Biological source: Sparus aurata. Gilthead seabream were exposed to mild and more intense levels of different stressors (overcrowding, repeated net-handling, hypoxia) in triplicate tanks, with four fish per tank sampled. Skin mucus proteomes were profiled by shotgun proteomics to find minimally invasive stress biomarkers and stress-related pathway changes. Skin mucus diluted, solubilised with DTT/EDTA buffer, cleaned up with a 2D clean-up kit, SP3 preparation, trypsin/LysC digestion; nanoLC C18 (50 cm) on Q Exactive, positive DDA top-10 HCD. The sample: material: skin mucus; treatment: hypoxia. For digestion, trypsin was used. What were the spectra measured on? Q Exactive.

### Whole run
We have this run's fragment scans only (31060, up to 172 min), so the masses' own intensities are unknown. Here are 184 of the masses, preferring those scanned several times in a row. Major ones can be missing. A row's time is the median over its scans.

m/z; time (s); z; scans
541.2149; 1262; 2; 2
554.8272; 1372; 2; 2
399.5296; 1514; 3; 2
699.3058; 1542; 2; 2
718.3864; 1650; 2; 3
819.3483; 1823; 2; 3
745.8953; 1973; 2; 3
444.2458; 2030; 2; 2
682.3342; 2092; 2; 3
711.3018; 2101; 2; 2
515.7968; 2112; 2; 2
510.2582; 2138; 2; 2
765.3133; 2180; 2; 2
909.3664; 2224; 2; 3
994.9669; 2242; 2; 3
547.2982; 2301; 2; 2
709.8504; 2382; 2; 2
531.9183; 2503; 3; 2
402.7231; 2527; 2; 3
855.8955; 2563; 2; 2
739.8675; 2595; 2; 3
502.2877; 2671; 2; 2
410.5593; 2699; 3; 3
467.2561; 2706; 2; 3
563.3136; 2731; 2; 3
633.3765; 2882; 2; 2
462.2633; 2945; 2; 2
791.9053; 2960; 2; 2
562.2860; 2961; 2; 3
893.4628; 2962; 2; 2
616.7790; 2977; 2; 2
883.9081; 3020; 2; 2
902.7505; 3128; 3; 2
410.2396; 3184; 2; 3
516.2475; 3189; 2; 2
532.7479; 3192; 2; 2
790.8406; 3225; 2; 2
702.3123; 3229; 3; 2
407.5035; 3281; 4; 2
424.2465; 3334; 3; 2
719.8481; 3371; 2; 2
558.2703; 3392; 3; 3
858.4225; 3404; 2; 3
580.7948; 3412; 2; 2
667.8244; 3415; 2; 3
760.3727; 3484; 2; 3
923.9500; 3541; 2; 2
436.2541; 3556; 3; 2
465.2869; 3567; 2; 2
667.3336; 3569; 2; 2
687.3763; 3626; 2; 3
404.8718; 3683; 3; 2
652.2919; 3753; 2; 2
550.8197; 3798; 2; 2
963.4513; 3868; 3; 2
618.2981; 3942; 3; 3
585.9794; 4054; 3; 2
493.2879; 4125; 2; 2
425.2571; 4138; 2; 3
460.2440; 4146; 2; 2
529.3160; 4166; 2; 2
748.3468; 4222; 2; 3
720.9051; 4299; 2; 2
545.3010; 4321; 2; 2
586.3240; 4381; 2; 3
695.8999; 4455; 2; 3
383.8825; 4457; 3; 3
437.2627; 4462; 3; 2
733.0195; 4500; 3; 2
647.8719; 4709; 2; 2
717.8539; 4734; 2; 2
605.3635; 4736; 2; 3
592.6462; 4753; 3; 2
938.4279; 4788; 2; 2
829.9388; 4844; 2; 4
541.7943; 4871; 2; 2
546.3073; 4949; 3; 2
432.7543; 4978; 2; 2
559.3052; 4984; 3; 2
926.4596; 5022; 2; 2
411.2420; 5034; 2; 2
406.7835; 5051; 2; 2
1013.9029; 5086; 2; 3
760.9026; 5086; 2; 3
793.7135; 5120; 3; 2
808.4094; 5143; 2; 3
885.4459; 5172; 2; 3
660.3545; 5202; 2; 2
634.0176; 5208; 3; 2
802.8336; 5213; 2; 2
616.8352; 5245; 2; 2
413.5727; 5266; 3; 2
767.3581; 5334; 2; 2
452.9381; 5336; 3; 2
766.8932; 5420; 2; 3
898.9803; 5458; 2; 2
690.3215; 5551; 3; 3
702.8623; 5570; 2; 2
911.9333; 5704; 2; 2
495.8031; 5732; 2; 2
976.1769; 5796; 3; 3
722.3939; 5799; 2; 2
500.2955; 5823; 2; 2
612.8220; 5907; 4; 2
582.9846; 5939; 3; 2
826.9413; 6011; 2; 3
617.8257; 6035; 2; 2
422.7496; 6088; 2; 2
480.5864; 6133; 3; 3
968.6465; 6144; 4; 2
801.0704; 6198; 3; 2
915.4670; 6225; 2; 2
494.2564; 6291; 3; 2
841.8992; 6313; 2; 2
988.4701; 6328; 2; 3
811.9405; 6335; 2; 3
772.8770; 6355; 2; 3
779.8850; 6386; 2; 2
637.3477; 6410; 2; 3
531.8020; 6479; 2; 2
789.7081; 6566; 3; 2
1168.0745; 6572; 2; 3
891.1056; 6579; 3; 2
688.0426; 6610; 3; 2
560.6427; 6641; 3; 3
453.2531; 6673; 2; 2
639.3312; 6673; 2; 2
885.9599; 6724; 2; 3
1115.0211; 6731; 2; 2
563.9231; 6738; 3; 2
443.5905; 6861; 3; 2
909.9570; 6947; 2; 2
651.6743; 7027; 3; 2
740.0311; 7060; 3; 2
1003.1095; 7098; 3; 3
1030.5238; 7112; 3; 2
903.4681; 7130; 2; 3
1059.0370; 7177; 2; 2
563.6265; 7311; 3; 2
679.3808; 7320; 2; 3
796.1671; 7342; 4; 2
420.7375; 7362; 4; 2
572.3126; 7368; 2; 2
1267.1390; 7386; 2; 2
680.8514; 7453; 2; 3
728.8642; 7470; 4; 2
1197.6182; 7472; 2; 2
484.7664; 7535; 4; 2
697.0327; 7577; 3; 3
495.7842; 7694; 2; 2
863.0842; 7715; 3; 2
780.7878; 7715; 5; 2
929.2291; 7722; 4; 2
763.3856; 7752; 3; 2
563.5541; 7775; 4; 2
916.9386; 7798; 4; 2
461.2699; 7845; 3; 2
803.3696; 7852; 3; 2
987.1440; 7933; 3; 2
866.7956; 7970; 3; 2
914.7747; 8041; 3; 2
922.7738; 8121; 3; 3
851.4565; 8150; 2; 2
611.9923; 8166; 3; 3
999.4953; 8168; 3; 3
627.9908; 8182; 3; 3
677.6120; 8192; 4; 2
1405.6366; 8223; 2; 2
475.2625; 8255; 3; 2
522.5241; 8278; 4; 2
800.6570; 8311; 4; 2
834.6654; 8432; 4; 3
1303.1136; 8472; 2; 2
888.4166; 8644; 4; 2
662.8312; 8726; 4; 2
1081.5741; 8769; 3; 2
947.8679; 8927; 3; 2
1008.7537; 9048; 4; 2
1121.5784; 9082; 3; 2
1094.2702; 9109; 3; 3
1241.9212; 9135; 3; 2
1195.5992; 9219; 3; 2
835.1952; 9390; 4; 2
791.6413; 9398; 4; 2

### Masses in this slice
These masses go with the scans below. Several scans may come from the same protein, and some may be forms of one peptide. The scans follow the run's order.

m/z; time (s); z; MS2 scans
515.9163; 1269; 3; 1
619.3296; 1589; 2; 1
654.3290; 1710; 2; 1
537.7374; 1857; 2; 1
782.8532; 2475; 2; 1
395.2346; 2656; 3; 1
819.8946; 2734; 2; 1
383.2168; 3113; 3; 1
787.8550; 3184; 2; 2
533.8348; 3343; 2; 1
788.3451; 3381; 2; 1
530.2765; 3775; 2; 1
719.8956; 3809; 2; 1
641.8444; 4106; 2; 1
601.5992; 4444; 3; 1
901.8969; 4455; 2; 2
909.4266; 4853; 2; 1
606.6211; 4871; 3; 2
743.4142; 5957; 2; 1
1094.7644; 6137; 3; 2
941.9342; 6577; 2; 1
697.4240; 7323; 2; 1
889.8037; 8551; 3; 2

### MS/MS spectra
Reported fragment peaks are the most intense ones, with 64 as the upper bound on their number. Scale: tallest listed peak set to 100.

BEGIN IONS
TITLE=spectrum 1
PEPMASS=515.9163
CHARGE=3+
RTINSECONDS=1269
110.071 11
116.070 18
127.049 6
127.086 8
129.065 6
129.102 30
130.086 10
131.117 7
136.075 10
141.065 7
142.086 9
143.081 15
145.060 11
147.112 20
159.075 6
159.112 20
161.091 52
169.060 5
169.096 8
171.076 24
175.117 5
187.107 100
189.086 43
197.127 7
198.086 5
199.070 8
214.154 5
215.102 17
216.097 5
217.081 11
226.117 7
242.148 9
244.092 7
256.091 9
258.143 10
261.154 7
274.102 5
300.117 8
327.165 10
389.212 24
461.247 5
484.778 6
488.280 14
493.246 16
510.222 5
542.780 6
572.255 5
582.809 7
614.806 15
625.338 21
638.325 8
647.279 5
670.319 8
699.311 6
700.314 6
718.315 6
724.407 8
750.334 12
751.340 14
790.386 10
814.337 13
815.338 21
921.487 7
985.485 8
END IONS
Fragment matches:
ion	m/z
y1 +K	147.112
y3 +NQ	389.212
y4 +V	488.280
y5 +H	625.338
y6 +V	724.407
y8 +NM[Oxidation]	985.485
y8(2+)	493.246
y9(2+) +V	542.780
y11(2+) +GS	614.806
b2 +TS	189.086
b13(2+)	700.314
y1-H2O	129.102
y1-NH3	130.086
y2-NH3	258.143
y8-CH4SO	921.487
y8-CH4SO(2+)	461.247
y11-CH4SO(2+)	582.809
y12-H2O(2+)	670.319
b2-H2O	171.076
b3-H2O	300.117
a2	161.091
internal SEG-H2O	256.091
internal SEG	274.102
imm(H)	110.071
Candidate: TSEGSVNM[Oxidation]VHVNQK [0.99]

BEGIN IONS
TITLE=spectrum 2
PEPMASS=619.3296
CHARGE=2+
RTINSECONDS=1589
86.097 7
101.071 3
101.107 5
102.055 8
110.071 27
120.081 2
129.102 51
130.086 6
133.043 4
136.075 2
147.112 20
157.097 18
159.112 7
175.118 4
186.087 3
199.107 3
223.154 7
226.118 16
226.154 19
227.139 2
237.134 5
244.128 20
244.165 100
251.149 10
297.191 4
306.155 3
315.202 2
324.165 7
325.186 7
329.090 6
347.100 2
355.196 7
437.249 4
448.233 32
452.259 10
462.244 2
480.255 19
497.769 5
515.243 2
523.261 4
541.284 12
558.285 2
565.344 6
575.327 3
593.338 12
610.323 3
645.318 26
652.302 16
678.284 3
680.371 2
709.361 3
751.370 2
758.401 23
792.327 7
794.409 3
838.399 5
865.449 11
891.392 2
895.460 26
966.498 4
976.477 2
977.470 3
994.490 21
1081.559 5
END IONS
Fragment matches:
ion	m/z
y1 +K	147.112
y2 +P	244.165
y5 +NAE	558.285
y6 +S	645.318
y7 +I	758.401
y8 +H	895.460
y8(2+)	448.233
y9(2+) +V	497.769
y10 +S	1081.559
y10(2+)	541.284
b2 +GV	157.097
b3 +S	244.128
b5 +VH	480.255
b6 +I	593.338
b7 +S	680.371
b8 +N	794.409
b9 +A	865.449
b10 +E	994.490
y1-NH3	130.086
y2-H2O	226.154
y2-NH3	227.139
y3-H2O	355.196
b3-H2O	226.118
b4-H2O	325.186
b5-H2O	462.244
b6-H2O	575.327
b10-H2O	976.477
b10-NH3	977.470
a2	129.102
a5	452.259
a6	565.344
a10	966.498
p-H2O(2+)	610.323
internal NA	186.087
internal HI-CO	223.154
internal VH	237.134
internal HI	251.149
internal SVH-H2O	306.155
internal SVH	324.165
internal SVHI	437.249
imm(L/I)	86.097
imm(K)	101.107
imm(E)	102.055
imm(H)	110.071
Candidate: GVSVHISNAEPK [0.99]

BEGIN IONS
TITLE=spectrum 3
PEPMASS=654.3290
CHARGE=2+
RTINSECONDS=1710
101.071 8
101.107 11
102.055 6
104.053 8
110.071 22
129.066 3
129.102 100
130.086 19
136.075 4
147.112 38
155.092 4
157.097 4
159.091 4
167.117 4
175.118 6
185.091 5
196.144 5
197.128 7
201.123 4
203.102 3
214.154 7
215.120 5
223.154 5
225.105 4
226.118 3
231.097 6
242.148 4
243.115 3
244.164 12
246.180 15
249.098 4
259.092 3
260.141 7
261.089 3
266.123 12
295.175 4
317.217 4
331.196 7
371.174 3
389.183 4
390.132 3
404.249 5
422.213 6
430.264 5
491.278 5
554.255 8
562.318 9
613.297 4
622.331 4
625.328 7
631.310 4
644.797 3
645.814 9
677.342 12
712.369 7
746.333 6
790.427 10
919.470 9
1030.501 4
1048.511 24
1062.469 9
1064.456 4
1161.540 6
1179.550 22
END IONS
Fragment matches:
ion	m/z
y1 +K	147.112
y2 +V	246.180
y3 +A	317.217
y4 +S	404.249
y5 +S	491.278
y6 +A	562.318
y7 +D	677.342
y8 +I	790.427
y9 +E	919.470
y10 +E	1048.511
y11 +M	1179.550
b2 +KM	260.141
b3 +E	389.183
b5 +EI	631.310
b6 +D	746.333
b10	1062.469
b11 +V	1161.540
y1-H2O	129.102
y1-NH3	130.086
y10-H2O	1030.501
b2-NH3	243.115
b3-H2O	371.174
b5-H2O	613.297
a1	101.107
p-NH3(2+)	645.814
internal EE-CO	231.097
internal EE	259.092
internal ME	261.089
internal MEE	390.132
imm(E)	102.055
imm(M)	104.053
Candidate: KMEEIDASSAVK [0.99]

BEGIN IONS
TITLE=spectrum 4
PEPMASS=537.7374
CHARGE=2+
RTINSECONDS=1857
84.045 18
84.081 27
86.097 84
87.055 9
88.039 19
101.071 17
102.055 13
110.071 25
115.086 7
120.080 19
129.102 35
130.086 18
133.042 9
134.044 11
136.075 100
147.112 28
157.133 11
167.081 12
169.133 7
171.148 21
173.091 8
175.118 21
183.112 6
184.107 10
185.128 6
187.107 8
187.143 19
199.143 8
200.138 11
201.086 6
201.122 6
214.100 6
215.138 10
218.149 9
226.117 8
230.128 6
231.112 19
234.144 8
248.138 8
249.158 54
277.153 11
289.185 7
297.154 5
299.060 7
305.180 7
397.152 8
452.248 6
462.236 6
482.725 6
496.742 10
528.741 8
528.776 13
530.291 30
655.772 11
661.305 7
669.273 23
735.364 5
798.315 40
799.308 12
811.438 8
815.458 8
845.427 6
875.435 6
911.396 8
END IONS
Fragment matches:
ion	m/z
y1 +R	175.118
y5	669.273
y6 +E	798.315
y7 +L	911.396
b2 +YL	277.153
a2	249.158
imm(E-H2O)	84.045
imm(L/I)	86.097
imm(N)	87.055
imm(E)	102.055
imm(C(cam))	133.042
imm(Y)	136.075
Candidate: YLEGNYC[Carbamidomethyl]R [0.99]

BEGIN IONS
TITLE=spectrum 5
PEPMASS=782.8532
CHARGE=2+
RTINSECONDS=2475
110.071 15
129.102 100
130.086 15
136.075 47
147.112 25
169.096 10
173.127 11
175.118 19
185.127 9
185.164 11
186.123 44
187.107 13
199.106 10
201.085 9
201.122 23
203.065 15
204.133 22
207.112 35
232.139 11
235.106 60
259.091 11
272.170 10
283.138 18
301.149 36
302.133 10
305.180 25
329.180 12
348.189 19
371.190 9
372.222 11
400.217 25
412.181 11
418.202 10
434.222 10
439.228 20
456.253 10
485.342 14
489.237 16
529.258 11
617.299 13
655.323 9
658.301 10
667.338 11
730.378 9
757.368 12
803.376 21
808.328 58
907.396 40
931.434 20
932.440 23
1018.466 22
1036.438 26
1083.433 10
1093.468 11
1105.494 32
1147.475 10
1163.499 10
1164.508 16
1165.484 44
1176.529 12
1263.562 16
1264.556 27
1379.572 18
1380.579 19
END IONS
Fragment matches:
ion	m/z
y1 +R	175.118
y2 +G	232.139
y4 +GE	418.202
y5 +A	489.237
y6 +Q	617.299
y7 +W	803.376
y9 +GA	931.434
y10 +S	1018.466
y11 +S	1105.494
y12 +A	1176.529
y13 +S	1263.562
b2 +SD	203.065
b3 +V	302.133
y9 isotope	932.440
Candidate: SDVSASSGAWQAGEGR [0.99]

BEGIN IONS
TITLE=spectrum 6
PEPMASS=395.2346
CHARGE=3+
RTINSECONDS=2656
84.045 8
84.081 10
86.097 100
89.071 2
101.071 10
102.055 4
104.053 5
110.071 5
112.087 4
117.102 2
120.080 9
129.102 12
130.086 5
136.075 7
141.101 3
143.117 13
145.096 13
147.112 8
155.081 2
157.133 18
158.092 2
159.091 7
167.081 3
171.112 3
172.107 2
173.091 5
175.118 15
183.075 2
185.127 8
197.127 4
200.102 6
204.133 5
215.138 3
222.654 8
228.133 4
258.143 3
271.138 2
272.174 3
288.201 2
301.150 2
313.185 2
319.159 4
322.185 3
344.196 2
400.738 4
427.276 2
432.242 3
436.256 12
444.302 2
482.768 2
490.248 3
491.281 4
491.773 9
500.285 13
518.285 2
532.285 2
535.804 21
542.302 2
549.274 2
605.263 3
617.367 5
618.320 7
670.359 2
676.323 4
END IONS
Fragment matches:
ion	m/z
y1 +R	175.118
y3 +LR	444.302
y3(2+)	222.654
y5(2+) +QD	344.196
y6(2+) +L	400.738
y7(2+) +A	436.256
y8(2+) +Q	500.285
y9(2+) +A	535.804
b2 +LA	185.127
b3 +Q	313.185
y1-NH3	158.092
y3-NH3	427.276
y4-NH3	542.302
y5-NH3	670.359
y8-H2O(2+)	491.281
y8-NH3(2+)	491.773
a2	157.133
internal AQ-CO	172.107
internal AQ	200.102
internal AQA	271.138
imm(Q-NH3)	84.045
imm(L/I)	86.097
imm(Q)	101.071
imm(R-NH3)	112.087
Candidate: LAQALQDLRR [0.99]

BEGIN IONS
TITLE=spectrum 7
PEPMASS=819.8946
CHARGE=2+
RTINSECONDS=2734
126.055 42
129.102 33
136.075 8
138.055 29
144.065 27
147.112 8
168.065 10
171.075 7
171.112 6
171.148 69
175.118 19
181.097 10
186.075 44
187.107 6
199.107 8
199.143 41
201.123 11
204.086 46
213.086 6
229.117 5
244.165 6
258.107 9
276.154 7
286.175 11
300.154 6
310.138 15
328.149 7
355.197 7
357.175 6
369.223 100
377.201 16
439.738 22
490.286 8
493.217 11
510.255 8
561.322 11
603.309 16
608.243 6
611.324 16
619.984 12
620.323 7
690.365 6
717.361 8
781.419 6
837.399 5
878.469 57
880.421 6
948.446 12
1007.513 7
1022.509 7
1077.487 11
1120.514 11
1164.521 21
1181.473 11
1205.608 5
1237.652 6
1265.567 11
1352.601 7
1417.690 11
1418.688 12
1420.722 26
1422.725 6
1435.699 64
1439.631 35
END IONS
Fragment matches:
ion	m/z
y1 +R	175.118
y3 +PP	369.223
y7	781.419
y8 +P	878.469
y8(2+)	439.738
y9 +E	1007.513
y11 +PT	1205.608
y11(2+)	603.309
b3 +ETP	328.149
b2-H2O	213.086
b3-H2O	310.138
a3	300.154
HexNAc fragment	138.055
HexNAc fragment	144.065
HexNAc-2H2O	168.065
HexNAc-H2O	186.075
HexNAc	204.086
Y0	1435.699
internal TP-CO	171.112
internal TP-H2O	181.097
internal TP	199.107
internal LS	201.123
internal PPLSD	510.255
Candidate: ETPTEPPLSDPPR + O-linked sugar of composition HexNAc1 (+203.079 Da) (site open) [0.90]

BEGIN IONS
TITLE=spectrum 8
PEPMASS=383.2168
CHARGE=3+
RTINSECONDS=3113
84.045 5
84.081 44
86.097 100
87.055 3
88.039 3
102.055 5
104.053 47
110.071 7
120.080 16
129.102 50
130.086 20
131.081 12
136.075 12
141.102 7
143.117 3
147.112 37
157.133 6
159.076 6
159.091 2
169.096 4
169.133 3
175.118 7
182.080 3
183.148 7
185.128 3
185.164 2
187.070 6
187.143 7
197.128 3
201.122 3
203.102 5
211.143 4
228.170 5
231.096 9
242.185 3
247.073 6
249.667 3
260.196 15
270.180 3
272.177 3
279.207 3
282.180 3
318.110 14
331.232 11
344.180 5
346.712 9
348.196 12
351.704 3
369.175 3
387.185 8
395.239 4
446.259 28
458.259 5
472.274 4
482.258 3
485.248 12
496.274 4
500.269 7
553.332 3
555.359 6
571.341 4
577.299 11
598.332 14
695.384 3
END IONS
Fragment matches:
ion	m/z
y1 +K	147.112
y2 +I	260.196
y3 +A	331.232
y4 +D	446.259
y5 +M	577.299
b2 +VK	228.170
b4 +TE	458.259
b5 +L	571.341
y1-H2O	129.102
y1-NH3	130.086
y2-H2O	242.185
b2-NH3	211.143
b5-H2O	553.332
internal AI-CO	157.133
internal DA-CO	159.076
internal AI	185.128
internal DA	187.070
internal TE-CO	203.102
internal TE	231.096
internal MD	247.073
internal MDA	318.110
internal TEL	344.180
internal KTEL	472.274
imm(E-H2O)	84.045
imm(K-NH3)	84.081
imm(L/I)	86.097
imm(D)	88.039
imm(E)	102.055
imm(M)	104.053
Candidate: VKTELMDAIK [0.99]

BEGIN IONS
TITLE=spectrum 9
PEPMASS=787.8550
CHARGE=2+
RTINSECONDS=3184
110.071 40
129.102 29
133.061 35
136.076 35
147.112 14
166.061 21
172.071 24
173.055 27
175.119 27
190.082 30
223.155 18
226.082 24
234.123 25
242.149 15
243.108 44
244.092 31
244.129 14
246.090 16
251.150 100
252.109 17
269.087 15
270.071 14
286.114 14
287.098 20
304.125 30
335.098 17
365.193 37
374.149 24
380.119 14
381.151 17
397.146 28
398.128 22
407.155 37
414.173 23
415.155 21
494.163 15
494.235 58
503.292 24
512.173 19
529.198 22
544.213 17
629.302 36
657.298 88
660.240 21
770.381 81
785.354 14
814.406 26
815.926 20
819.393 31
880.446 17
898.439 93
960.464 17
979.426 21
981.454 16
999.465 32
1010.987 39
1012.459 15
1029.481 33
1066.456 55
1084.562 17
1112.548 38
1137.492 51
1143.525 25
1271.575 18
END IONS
Fragment matches:
ion	m/z
y1 +N	133.061
y2 +G	190.082
y3 +N	304.125
b2 +LH	251.150
b3 +N	365.193
b4 +E	494.235
b5 +Y	657.298
b6 +L	770.381
b7 +Q	898.439
b8 +M	1029.481
b9 +N	1143.525
b10 +Q	1271.575
y2-H2O	172.071
y2-NH3	173.055
y3-H2O	286.114
y3-NH3	287.098
y4-H2O	414.173
y4-NH3	415.155
y5-NH3	529.198
y6-NH3	660.240
b8-NH3	1012.459
a2	223.155
a5	629.302
internal NE-H2O	226.082
internal LQ	242.149
internal NQ	243.108
internal NE	244.092
internal MN	246.090
internal HN	252.109
internal QMN	374.149
internal HNE	381.151
internal NEY	407.155
internal HNEY	544.213
imm(H)	110.071
imm(Y)	136.076
Candidate: LHNEYLQMNQNGN [0.99]

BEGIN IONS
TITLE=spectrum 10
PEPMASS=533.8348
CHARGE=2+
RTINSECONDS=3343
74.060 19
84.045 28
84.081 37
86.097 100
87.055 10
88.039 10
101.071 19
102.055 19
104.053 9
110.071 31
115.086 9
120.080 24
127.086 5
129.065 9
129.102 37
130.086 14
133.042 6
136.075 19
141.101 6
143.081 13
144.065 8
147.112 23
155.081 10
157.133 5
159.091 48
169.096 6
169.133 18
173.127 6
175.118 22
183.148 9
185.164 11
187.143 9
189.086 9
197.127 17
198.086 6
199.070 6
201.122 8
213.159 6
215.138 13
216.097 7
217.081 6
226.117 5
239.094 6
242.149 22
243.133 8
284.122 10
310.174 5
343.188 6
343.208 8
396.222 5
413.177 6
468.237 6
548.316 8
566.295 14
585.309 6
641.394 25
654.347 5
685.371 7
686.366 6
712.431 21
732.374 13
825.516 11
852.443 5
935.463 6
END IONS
Fragment matches:
ion	m/z
y1 +K	147.112
y6	641.394
y7 +A	712.431
y8 +I	825.516
b2 +AA	143.081
b3 +V	242.149
y1-H2O	129.102
y1-NH3	130.086
a2	115.086
internal PQGI	396.222
imm(Q-NH3)	84.045
imm(K-NH3)	84.081
imm(L/I)	86.097
imm(Q)	101.071
Candidate: AAVIAPQGIVK [0.99]

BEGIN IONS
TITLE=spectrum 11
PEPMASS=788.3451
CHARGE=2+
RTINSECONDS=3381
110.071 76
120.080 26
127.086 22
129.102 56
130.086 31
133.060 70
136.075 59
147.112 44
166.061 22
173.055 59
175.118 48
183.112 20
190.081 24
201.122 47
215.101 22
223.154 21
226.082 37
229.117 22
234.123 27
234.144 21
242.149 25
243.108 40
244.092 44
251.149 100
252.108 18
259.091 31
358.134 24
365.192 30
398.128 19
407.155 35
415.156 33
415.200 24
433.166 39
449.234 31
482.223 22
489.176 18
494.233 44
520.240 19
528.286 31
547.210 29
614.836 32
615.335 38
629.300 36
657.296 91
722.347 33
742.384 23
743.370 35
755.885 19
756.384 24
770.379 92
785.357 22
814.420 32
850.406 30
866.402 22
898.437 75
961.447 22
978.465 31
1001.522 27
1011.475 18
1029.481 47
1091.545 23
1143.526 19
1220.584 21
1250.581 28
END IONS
Relative to scan 9, this peptide measures about 0.98 Da heavier. The peaks in common include scan 9's b4, b5, b6, b7, b8, b9, y1 and y2.
Fragment matches:
ion	m/z
y1 +N	133.060
y2 +G	190.081
y4 +QN[Deamidated]	433.166
y5 +N	547.210
b2 +LH	251.149
b3 +N	365.192
b4 +E	494.233
b5 +Y	657.296
b6 +L	770.379
b7 +Q	898.437
b8 +M	1029.481
b9 +N	1143.526
y2-NH3	173.055
y4-H2O	415.156
b8-H2O	1011.475
a2	223.154
a5	629.300
a6	742.384
internal NQN[Deamidated]	358.134
internal NEY	407.155
internal MNQN[Deamidated]	489.176
internal NEYL	520.240
imm(H)	110.071
imm(Y)	136.075
Candidate: LHNEYLQMNQN[Deamidated]GN [0.98]

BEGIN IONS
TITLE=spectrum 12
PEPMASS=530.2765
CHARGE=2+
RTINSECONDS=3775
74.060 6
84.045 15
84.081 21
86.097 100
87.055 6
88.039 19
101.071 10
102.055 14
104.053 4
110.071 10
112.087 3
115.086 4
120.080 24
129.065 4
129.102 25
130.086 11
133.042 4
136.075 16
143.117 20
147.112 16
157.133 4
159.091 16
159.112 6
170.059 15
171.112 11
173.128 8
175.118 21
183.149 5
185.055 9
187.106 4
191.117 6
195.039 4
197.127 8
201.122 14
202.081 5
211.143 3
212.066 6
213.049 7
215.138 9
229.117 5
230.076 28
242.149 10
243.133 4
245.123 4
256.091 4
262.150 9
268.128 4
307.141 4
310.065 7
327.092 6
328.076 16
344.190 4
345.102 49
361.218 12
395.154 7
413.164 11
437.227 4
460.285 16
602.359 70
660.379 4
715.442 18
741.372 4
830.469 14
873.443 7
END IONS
Fragment matches:
ion	m/z
y1 +R	175.118
y2 +S	262.150
y3 +V	361.218
y4 +V	460.285
y6 +AA	602.359
y7 +L	715.442
y8 +D	830.469
b2 +DN	230.076
b3 +D	345.102
y2-NH3	245.123
y3-NH3	344.190
b2-H2O	212.066
b2-NH3	213.049
b3-H2O	327.092
b3-NH3	328.076
a1	88.039
a2	202.081
internal AV-CO	143.117
internal VS-CO	159.112
internal AV	171.112
internal VS	187.106
internal DL-CO	201.122
internal DL	229.117
internal AAV	242.149
imm(L/I)	86.097
imm(N)	87.055
imm(R-NH3)	112.087
Candidate: DNDLAAVVSR [0.99]

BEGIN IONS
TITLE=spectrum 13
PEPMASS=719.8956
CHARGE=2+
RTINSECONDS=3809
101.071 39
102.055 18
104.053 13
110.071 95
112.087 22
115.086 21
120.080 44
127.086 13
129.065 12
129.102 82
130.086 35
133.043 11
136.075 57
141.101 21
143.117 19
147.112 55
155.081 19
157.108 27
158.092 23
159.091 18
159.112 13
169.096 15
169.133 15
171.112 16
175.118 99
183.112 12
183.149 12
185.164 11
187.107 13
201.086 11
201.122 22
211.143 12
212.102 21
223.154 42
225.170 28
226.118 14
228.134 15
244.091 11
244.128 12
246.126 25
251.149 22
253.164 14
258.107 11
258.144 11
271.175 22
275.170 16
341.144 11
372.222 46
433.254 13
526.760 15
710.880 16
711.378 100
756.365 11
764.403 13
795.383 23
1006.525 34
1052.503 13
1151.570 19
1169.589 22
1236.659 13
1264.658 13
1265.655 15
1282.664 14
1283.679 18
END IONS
Fragment matches:
ion	m/z
y1 +R	175.118
y9	1006.525
y10 +Y	1169.589
y11 +I	1282.664
b3 +RIY	433.254
b6 +PAY	764.403
b9 +SNS	1052.503
b9(2+)	526.760
b10 +V	1151.570
b11 +L	1264.658
y1-H2O	157.108
y1-NH3	158.092
y2-NH3	271.175
y11-NH3	1265.655
b2-NH3	253.164
a11	1236.659
p-H2O(2+)	710.880
p-NH3(2+)	711.378
imm(R-NH3)	112.087
imm(Y)	136.075
Candidate: RIYPAYSNSVLR [0.99]

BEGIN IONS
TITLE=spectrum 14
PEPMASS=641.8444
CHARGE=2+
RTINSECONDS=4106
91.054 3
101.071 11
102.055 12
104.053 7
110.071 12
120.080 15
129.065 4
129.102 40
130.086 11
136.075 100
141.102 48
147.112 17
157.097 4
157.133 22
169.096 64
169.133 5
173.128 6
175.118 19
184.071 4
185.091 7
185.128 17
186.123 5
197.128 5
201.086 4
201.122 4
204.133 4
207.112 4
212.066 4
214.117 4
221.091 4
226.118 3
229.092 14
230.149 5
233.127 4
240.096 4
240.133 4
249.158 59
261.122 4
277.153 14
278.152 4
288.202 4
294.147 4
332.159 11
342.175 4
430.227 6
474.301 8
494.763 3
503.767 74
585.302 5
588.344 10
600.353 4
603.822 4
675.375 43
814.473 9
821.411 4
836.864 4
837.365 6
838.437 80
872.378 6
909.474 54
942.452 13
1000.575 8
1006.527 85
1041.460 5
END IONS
Relative to scan 13, the neutral mass is about 156.10 Da lighter. Shared peaks include scan 13's y1 and y9. Shifted by that mass: that scan's b3 to 277.153 (b2 here).
Fragment matches:
ion	m/z
y1 +R	175.118
y2 +L	288.202
y4 +SV	474.301
y5 +N	588.344
y6 +S	675.375
y7 +Y	838.437
y8 +A	909.474
y9 +P	1006.527
y9(2+)	503.767
y10(2+) +Y	585.302
b2 +IY	277.153
y7-NH3	821.411
y9-H2O(2+)	494.763
a2	249.158
internal PA-CO	141.102
internal PA	169.096
internal YP-CO	233.127
internal YP	261.122
internal YPA	332.159
imm(Y)	136.075
Candidate: IYPAYSNSVLR [0.99]

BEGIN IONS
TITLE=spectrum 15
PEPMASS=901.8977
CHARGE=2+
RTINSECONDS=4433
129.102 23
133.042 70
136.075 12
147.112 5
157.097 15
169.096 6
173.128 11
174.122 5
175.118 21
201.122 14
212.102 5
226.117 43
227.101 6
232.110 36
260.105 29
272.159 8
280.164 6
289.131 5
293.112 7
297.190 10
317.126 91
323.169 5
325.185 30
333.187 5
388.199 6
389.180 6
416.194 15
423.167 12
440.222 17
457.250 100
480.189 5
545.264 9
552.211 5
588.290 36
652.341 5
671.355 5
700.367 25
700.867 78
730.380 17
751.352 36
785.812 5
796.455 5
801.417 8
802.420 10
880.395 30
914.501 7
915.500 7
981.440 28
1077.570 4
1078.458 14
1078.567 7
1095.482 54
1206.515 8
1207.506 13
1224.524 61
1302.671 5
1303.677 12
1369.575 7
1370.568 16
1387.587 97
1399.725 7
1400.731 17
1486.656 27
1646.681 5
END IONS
Fragment matches:
ion	m/z
y1 +R	175.118
y4 +PNA	457.250
y5 +M	588.290
y6 +Y	751.352
y7 +E	880.395
y8 +T	981.440
y9 +N	1095.482
y10 +E	1224.524
y11 +Y	1387.587
y12 +V	1486.656
y13 +C[Carbamidomethyl]	1646.681
b2 +GV	157.097
b3 +C[Carbamidomethyl]	317.126
b4 +V	416.194
y4-NH3	440.222
y9-NH3	1078.458
y10-H2O	1206.515
y10-NH3	1207.506
y11-H2O	1369.575
y11-NH3	1370.568
a2	129.102
a3	289.131
a4	388.199
internal PN	212.102
internal VC[Carbamidomethyl]-CO	232.110
internal VC[Carbamidomethyl]	260.105
internal YE	293.112
internal C[Carbamidomethyl]VY	423.167
internal C[Carbamidomethyl]VYE	552.211
imm(C(cam))	133.042
imm(Y)	136.075
Candidate: GVC[Carbamidomethyl]VYENTEYMPNAR [0.99]

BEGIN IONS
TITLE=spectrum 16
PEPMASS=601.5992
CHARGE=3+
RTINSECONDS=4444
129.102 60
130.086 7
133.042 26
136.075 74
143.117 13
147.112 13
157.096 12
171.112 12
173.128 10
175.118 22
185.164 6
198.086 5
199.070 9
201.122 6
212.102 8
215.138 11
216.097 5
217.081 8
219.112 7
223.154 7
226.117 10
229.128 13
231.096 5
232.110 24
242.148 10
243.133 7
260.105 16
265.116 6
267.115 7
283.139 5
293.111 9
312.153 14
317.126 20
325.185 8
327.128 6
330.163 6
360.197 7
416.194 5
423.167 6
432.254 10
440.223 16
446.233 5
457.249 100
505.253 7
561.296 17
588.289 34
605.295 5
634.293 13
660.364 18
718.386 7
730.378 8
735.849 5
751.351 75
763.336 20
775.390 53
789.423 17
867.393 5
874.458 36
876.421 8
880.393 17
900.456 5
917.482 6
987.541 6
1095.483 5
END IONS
Same neutral mass as scan 15, at another charge and at about the same time. The peaks in common include that scan's b3, b4, y1, y4, y5, y6, y7 and y9.
Fragment matches:
ion	m/z
y1 +R	175.118
y3 +NA	360.197
y4 +P	457.249
y4(2+)	229.128
y5 +M	588.289
y6 +Y	751.351
y7 +E	880.393
y9 +NT	1095.483
b2 +GV	157.096
b3 +C[Carbamidomethyl]	317.126
b4 +V	416.194
y4-NH3	440.223
a2	129.102
internal NT-H2O	198.086
internal PN	212.102
internal NT	216.097
internal TE	231.096
internal VC[Carbamidomethyl]-CO	232.110
internal VC[Carbamidomethyl]	260.105
internal YE-CO	265.116
internal PNA	283.139
internal YE	293.111
internal C[Carbamidomethyl]VY	423.167
imm(C(cam))	133.042
imm(Y)	136.075
Candidate: GVC[Carbamidomethyl]VYENTEYMPNAR [0.99]
Probably mixed in: ESIVDVEASVR, charge 2, m/z 602.32; its peaks: b2 217.081, b3 330.163, y4 432.254, y5 561.296, y6 660.364, y7 775.390, y8 874.458, y9 987.541

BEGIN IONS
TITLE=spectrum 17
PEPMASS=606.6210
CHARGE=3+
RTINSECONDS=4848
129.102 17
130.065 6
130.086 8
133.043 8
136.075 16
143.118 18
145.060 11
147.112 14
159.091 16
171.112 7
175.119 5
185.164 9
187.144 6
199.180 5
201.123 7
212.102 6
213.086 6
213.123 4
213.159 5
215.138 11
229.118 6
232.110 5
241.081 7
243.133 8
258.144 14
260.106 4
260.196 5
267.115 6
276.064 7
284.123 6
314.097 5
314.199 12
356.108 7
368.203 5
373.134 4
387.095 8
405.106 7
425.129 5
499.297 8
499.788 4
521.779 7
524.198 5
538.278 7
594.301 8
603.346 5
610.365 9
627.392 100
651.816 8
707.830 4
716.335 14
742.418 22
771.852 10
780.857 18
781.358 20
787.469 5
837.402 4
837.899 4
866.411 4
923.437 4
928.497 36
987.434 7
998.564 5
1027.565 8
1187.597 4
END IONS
Fragment matches:
ion	m/z
y1 +R	175.119
y12(2+)	716.335
y13(2+) +E	780.857
y14(2+) +L	837.402
b2 +SG	145.060
b3 +L	258.144
y12-NH3(2+)	707.830
y13-H2O(2+)	771.852
imm(Y)	136.075
y13(2+) isotope	781.358
y14(2+) isotope	837.899
Candidate: SGLEGLMDLYSQGYER [0.40]

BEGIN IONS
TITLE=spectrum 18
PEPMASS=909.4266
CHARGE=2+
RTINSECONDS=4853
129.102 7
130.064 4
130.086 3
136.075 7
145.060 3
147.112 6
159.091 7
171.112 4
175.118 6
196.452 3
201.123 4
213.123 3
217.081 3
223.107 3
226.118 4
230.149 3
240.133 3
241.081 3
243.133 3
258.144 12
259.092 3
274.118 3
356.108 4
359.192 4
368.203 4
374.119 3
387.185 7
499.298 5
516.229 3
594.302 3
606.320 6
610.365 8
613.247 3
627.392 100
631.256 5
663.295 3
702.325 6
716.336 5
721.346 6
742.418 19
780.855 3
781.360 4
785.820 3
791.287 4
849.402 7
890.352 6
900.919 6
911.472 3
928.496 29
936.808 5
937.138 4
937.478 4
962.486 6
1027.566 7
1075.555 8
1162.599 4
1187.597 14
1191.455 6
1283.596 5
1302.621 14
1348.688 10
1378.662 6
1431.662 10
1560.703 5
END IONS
Fragment matches:
ion	m/z
y1 +R	175.118
y12	1431.662
y12(2+)	716.336
y13 +E	1560.703
y13(2+)	780.855
b2 +SG	145.060
b3 +L	258.144
b4 +E	387.185
b3-H2O	240.133
a3	230.149
a4	359.192
p-NH3(2+)	900.919
imm(Y)	136.075
y13(2+) isotope	781.360
Candidate: SGLEGLMDLYSQGYER [0.85]

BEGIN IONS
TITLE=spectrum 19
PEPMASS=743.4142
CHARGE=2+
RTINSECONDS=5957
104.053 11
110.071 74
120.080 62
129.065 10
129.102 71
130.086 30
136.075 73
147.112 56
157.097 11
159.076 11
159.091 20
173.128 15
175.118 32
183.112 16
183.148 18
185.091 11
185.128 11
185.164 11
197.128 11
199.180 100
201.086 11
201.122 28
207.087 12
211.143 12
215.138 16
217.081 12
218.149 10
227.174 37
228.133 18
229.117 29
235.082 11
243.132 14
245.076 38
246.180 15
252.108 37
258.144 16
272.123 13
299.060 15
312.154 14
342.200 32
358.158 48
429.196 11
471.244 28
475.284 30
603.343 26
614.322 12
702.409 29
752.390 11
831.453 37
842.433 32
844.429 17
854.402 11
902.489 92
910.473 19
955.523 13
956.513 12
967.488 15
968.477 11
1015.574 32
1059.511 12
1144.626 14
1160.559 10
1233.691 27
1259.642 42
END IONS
Fragment matches:
ion	m/z
y1 +K	147.112
y2 +V	246.180
y4 +TQ	475.284
y5 +Q	603.343
y6 +V	702.409
y7 +E	831.453
y8 +A	902.489
y9 +L	1015.574
y11 +DE	1259.642
b2 +LL	227.174
b3 +D	342.200
b4 +E	471.244
y1-H2O	129.102
y1-NH3	130.086
a2	199.180
internal LDE	358.158
internal DELA	429.196
Candidate: LLDELAEVQTQVK [0.99]

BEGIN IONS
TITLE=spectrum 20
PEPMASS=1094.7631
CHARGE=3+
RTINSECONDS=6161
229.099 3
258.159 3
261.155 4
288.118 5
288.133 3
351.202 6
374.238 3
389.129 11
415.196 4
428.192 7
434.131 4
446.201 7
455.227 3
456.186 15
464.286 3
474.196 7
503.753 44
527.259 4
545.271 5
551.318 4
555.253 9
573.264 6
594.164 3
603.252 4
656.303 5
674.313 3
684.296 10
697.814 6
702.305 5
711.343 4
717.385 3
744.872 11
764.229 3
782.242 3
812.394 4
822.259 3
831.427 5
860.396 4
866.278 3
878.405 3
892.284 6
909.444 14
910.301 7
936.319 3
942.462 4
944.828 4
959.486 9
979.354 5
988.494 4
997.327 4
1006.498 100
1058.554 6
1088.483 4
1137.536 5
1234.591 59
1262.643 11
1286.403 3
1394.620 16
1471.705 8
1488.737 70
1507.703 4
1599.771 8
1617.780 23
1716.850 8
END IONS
Fragment matches:
ion	m/z
y3 +GFK	351.202
y4 +L	464.286
y5 +S	551.318
y6 +C[Carbamidomethyl]	711.343
y7 +T	812.394
y8 +P	909.444
y8(2+)	455.227
y9 +P	1006.498
y9(2+)	503.753
y10 +M	1137.536
y11 +P	1234.591
y12 +C[Carbamidomethyl]	1394.620
y12(2+)	697.814
y13 +L	1507.703
b4	434.131
b5 +C[Carbamidomethyl]	594.164
b7 +ST	782.242
b8 +Q	910.301
b9 +S	997.327
b11 +C[Carbamidomethyl]E	1286.403
y9-H2O	988.494
b7-H2O	764.229
b8-H2O	892.284
internal PM	229.099
internal C[Carbamidomethyl]PM	389.129
internal PPTC[Carbamidomethyl]	456.186
internal PPTC[Carbamidomethyl]SL	656.303
Candidate: TDGC[Carbamidomethyl]C[Carbamidomethyl]STQSC[Carbamidomethyl]EC[Carbamidomethyl]NTNLC[Carbamidomethyl]PMPPTC[Carbamidomethyl]SLGFK [0.99]
Probably mixed in: EGTWVEPEGFVQNNTQLNK, charge 2, m/z 1095.53; its peaks: y2 261.155, b3 288.118, y3 374.238, b4 474.196, b5 573.264, b6 702.305, y6 717.385, y7 831.427, y8 959.486, y9 1058.554, y11 1262.643, y13 1488.737, y14 1617.780, y15 1716.850

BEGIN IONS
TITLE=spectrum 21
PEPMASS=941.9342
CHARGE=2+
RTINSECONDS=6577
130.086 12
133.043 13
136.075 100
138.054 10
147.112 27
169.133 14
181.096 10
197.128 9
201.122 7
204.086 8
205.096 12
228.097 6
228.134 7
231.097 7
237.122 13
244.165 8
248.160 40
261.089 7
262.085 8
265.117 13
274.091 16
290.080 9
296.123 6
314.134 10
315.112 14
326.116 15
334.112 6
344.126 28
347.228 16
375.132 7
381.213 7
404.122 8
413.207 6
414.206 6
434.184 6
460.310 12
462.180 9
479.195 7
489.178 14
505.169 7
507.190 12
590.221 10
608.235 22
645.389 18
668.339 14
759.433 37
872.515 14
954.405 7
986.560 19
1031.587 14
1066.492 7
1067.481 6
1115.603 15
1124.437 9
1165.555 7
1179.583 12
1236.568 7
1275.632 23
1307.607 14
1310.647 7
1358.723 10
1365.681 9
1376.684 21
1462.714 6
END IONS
Fragment matches:
ion	m/z
y1 +K	147.112
y2 +T	248.160
y3 +V	347.228
y4 +L	460.310
y6 +GQ	645.389
y7 +N	759.433
y8 +I	872.515
y9 +N	986.560
y10 +E	1115.603
y11 +C[Carbamidomethyl]	1275.632
y12 +T	1376.684
b3 +C[Pyro-carbamidomethyl]VT	344.126
b4 +Y	507.190
b5 +T	608.235
b9	1124.437
y1-NH3	130.086
b3-H2O	326.116
b4-H2O	489.178
b5-H2O	590.221
a4	479.195
internal VT	201.122
internal NI	228.134
internal TY-CO	237.122
internal TC[Carbamidomethyl]	262.085
internal TY	265.117
internal C[Carbamidomethyl]E	290.080
internal C[Carbamidomethyl]EN	404.122
internal TC[Carbamidomethyl]EN	505.169
imm(C(cam))	133.043
imm(Y)	136.075
Candidate: C[Pyro-carbamidomethyl]VTYTC[Carbamidomethyl]ENINGQLVTK [0.70]

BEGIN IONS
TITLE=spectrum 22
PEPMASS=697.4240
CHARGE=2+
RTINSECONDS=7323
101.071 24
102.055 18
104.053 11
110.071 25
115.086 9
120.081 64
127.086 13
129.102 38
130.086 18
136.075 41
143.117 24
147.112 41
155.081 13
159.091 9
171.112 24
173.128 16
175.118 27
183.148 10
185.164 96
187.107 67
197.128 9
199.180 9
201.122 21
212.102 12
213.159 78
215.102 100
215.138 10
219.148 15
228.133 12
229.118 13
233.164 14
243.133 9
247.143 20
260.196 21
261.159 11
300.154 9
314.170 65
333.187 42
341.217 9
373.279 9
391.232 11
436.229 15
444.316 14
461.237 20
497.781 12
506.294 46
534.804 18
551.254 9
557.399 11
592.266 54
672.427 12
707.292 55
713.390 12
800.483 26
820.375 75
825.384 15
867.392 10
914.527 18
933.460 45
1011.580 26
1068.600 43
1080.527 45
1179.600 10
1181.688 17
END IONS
Fragment matches:
ion	m/z
y1 +K	147.112
y2 +L	260.196
y3 +L	373.279
y4 +A	444.316
y5 +I	557.399
y6 +D	672.427
y8 +GA	800.483
y9 +N	914.527
y10 +P	1011.580
y10(2+)	506.294
y11 +G	1068.600
y11(2+)	534.804
y12 +L	1181.688
b2 +LV	213.159
y1-H2O	129.102
y1-NH3	130.086
y10-NH3(2+)	497.781
a2	185.164
internal ADI	300.154
Candidate: LVLGPNGADIALLK [0.99]

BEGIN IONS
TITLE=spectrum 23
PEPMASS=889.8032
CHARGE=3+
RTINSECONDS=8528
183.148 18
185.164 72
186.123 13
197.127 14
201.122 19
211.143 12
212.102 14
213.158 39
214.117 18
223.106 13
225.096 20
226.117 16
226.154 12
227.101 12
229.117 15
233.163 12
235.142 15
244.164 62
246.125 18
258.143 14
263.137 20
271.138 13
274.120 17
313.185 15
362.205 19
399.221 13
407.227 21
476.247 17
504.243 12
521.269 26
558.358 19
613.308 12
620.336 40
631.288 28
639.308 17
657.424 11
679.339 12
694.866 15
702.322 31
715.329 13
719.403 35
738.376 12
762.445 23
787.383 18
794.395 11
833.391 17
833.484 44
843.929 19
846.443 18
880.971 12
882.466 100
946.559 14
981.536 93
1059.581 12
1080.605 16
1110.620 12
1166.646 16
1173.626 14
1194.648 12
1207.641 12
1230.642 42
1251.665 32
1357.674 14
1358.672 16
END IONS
Fragment matches:
ion	m/z
y2 +PK	244.164
y3 +Y	407.227
y4 +N	521.269
y5 +V	620.336
y6 +V	719.403
y7 +Y	882.466
y8 +V	981.536
y9 +V	1080.605
y10 +N	1194.648
y11 +G	1251.665
b2 +LV	213.158
b4 +EG	399.221
b7 +ILH	762.445
b8 +A	833.484
b10 +PE	1059.581
b11 +N	1173.626
b12 +G	1230.642
b15(2+) +WGN	794.395
b16(2+) +V	843.929
y2-H2O	226.154
y4-NH3	504.243
a2	185.164
internal NV-CO	186.123
internal VE-CO	201.122
internal NV	214.117
internal PE	227.101
internal VE	229.117
internal VY-CO	235.142
internal VY	263.137
internal GNV	271.138
internal NVV	313.185
internal VVY	362.205
internal NVVY	476.247
Candidate: LVEGILHAPENGWGNVVYVVNYPK [0.99]

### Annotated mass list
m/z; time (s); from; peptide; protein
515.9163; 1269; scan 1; TSEGSVNM[Oxidation]VHVNQK; Uncharacterized protein (A0A671UBK6)
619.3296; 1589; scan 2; GVSVHISNAEPK; TARDBP
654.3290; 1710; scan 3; KMEEIDASSAVK; TARDBP
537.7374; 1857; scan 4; YLEGNYC[Carbamidomethyl]R; PLG
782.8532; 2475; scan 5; SDVSASSGAWQAGEGR; a variant or close relative of PPP6R2
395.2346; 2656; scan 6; LAQALQDLRR; LMNB2
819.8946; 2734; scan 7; ETPTEPPLSDPPR + O-linked sugar of composition HexNAc1 (+203.079 Da) (site open); Uncharacterized protein (A0A671UBK6)
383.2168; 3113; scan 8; VKTELMDAIK; PSMD6
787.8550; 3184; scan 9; LHNEYLQMNQNGN; CARS1
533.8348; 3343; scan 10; AAVIAPQGIVK; GOLM2
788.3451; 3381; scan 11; LHNEYLQMNQN[Deamidated]GN; CARS1
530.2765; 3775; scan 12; DNDLAAVVSR; LMNB2
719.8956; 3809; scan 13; RIYPAYSNSVLR; Uncharacterized protein (A0A671UBK6)
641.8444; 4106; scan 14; IYPAYSNSVLR; Uncharacterized protein (A0A671UBK6)
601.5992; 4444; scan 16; GVC[Carbamidomethyl]VYENTEYMPNAR; Uncharacterized protein (A0A671UBK6)
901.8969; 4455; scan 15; GVC[Carbamidomethyl]VYENTEYMPNAR; Uncharacterized protein (A0A671UBK6)
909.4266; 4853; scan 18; SGLEGLMDLYSQGYER; PPP6R2
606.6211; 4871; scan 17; SGLEGLMDLYSQGYER (only a guess); PPP6R2, if the peptide is right
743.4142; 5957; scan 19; LLDELAEVQTQVK; GOLM2
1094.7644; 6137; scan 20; TDGC[Carbamidomethyl]C[Carbamidomethyl]STQSC[Carbamidomethyl]EC[Carbamidomethyl]NTNLC[Carbamidomethyl]PMPPTC[Carbamidomethyl]SLGFK; Uncharacterized protein (A0A671UBK6)
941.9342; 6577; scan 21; C[Pyro-carbamidomethyl]VTYTC[Carbamidomethyl]ENINGQLVTK (uncertain); Uncharacterized protein (A0A671UBK6), if the peptide is right
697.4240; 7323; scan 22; LVLGPNGADIALLK; PLG
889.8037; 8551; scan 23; LVEGILHAPENGWGNVVYVVNYPK; TARDBP

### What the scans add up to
- Scans 1, 7, 13, 14, 15, 16 and 20: 6 peptides of Uncharacterized protein (A0A671UBK6). These scans cover residues 214-239, 532-559, 577-591 and 597-609 of its 1041 residues. Scan 21 may belong here too.
- Scans 2, 3 and 23: 3 peptides of TAR DNA-binding protein 43 (TARDBP, A0A671WC67). These scans cover residues 57-80, 94-105 and 261-272 of its 482 residues.
- Scans 4 and 22: 2 peptides of Plasminogen (PLG, A0A671V3J7). These scans cover residues 231-238 and 659-672 of its 812 residues.
- Scans 5 and 18: 2 peptides of Protein phosphatase 6, regulatory subunit 2a (PPP6R2, A0A671Y9Z8) or of its close relatives. Scan 17 may belong here too.
- Scans 6 and 12: 2 peptides of Lamin B2 (LMNB2, A0A671Y0Q6). These scans cover residues 122-131 and 239-248 of its 574 residues.
- Scans 10 and 19: 2 peptides of Protein GOLM2 (GOLM2, A0A671V602). These scans cover residues 42-54 and 315-325 of its 481 residues.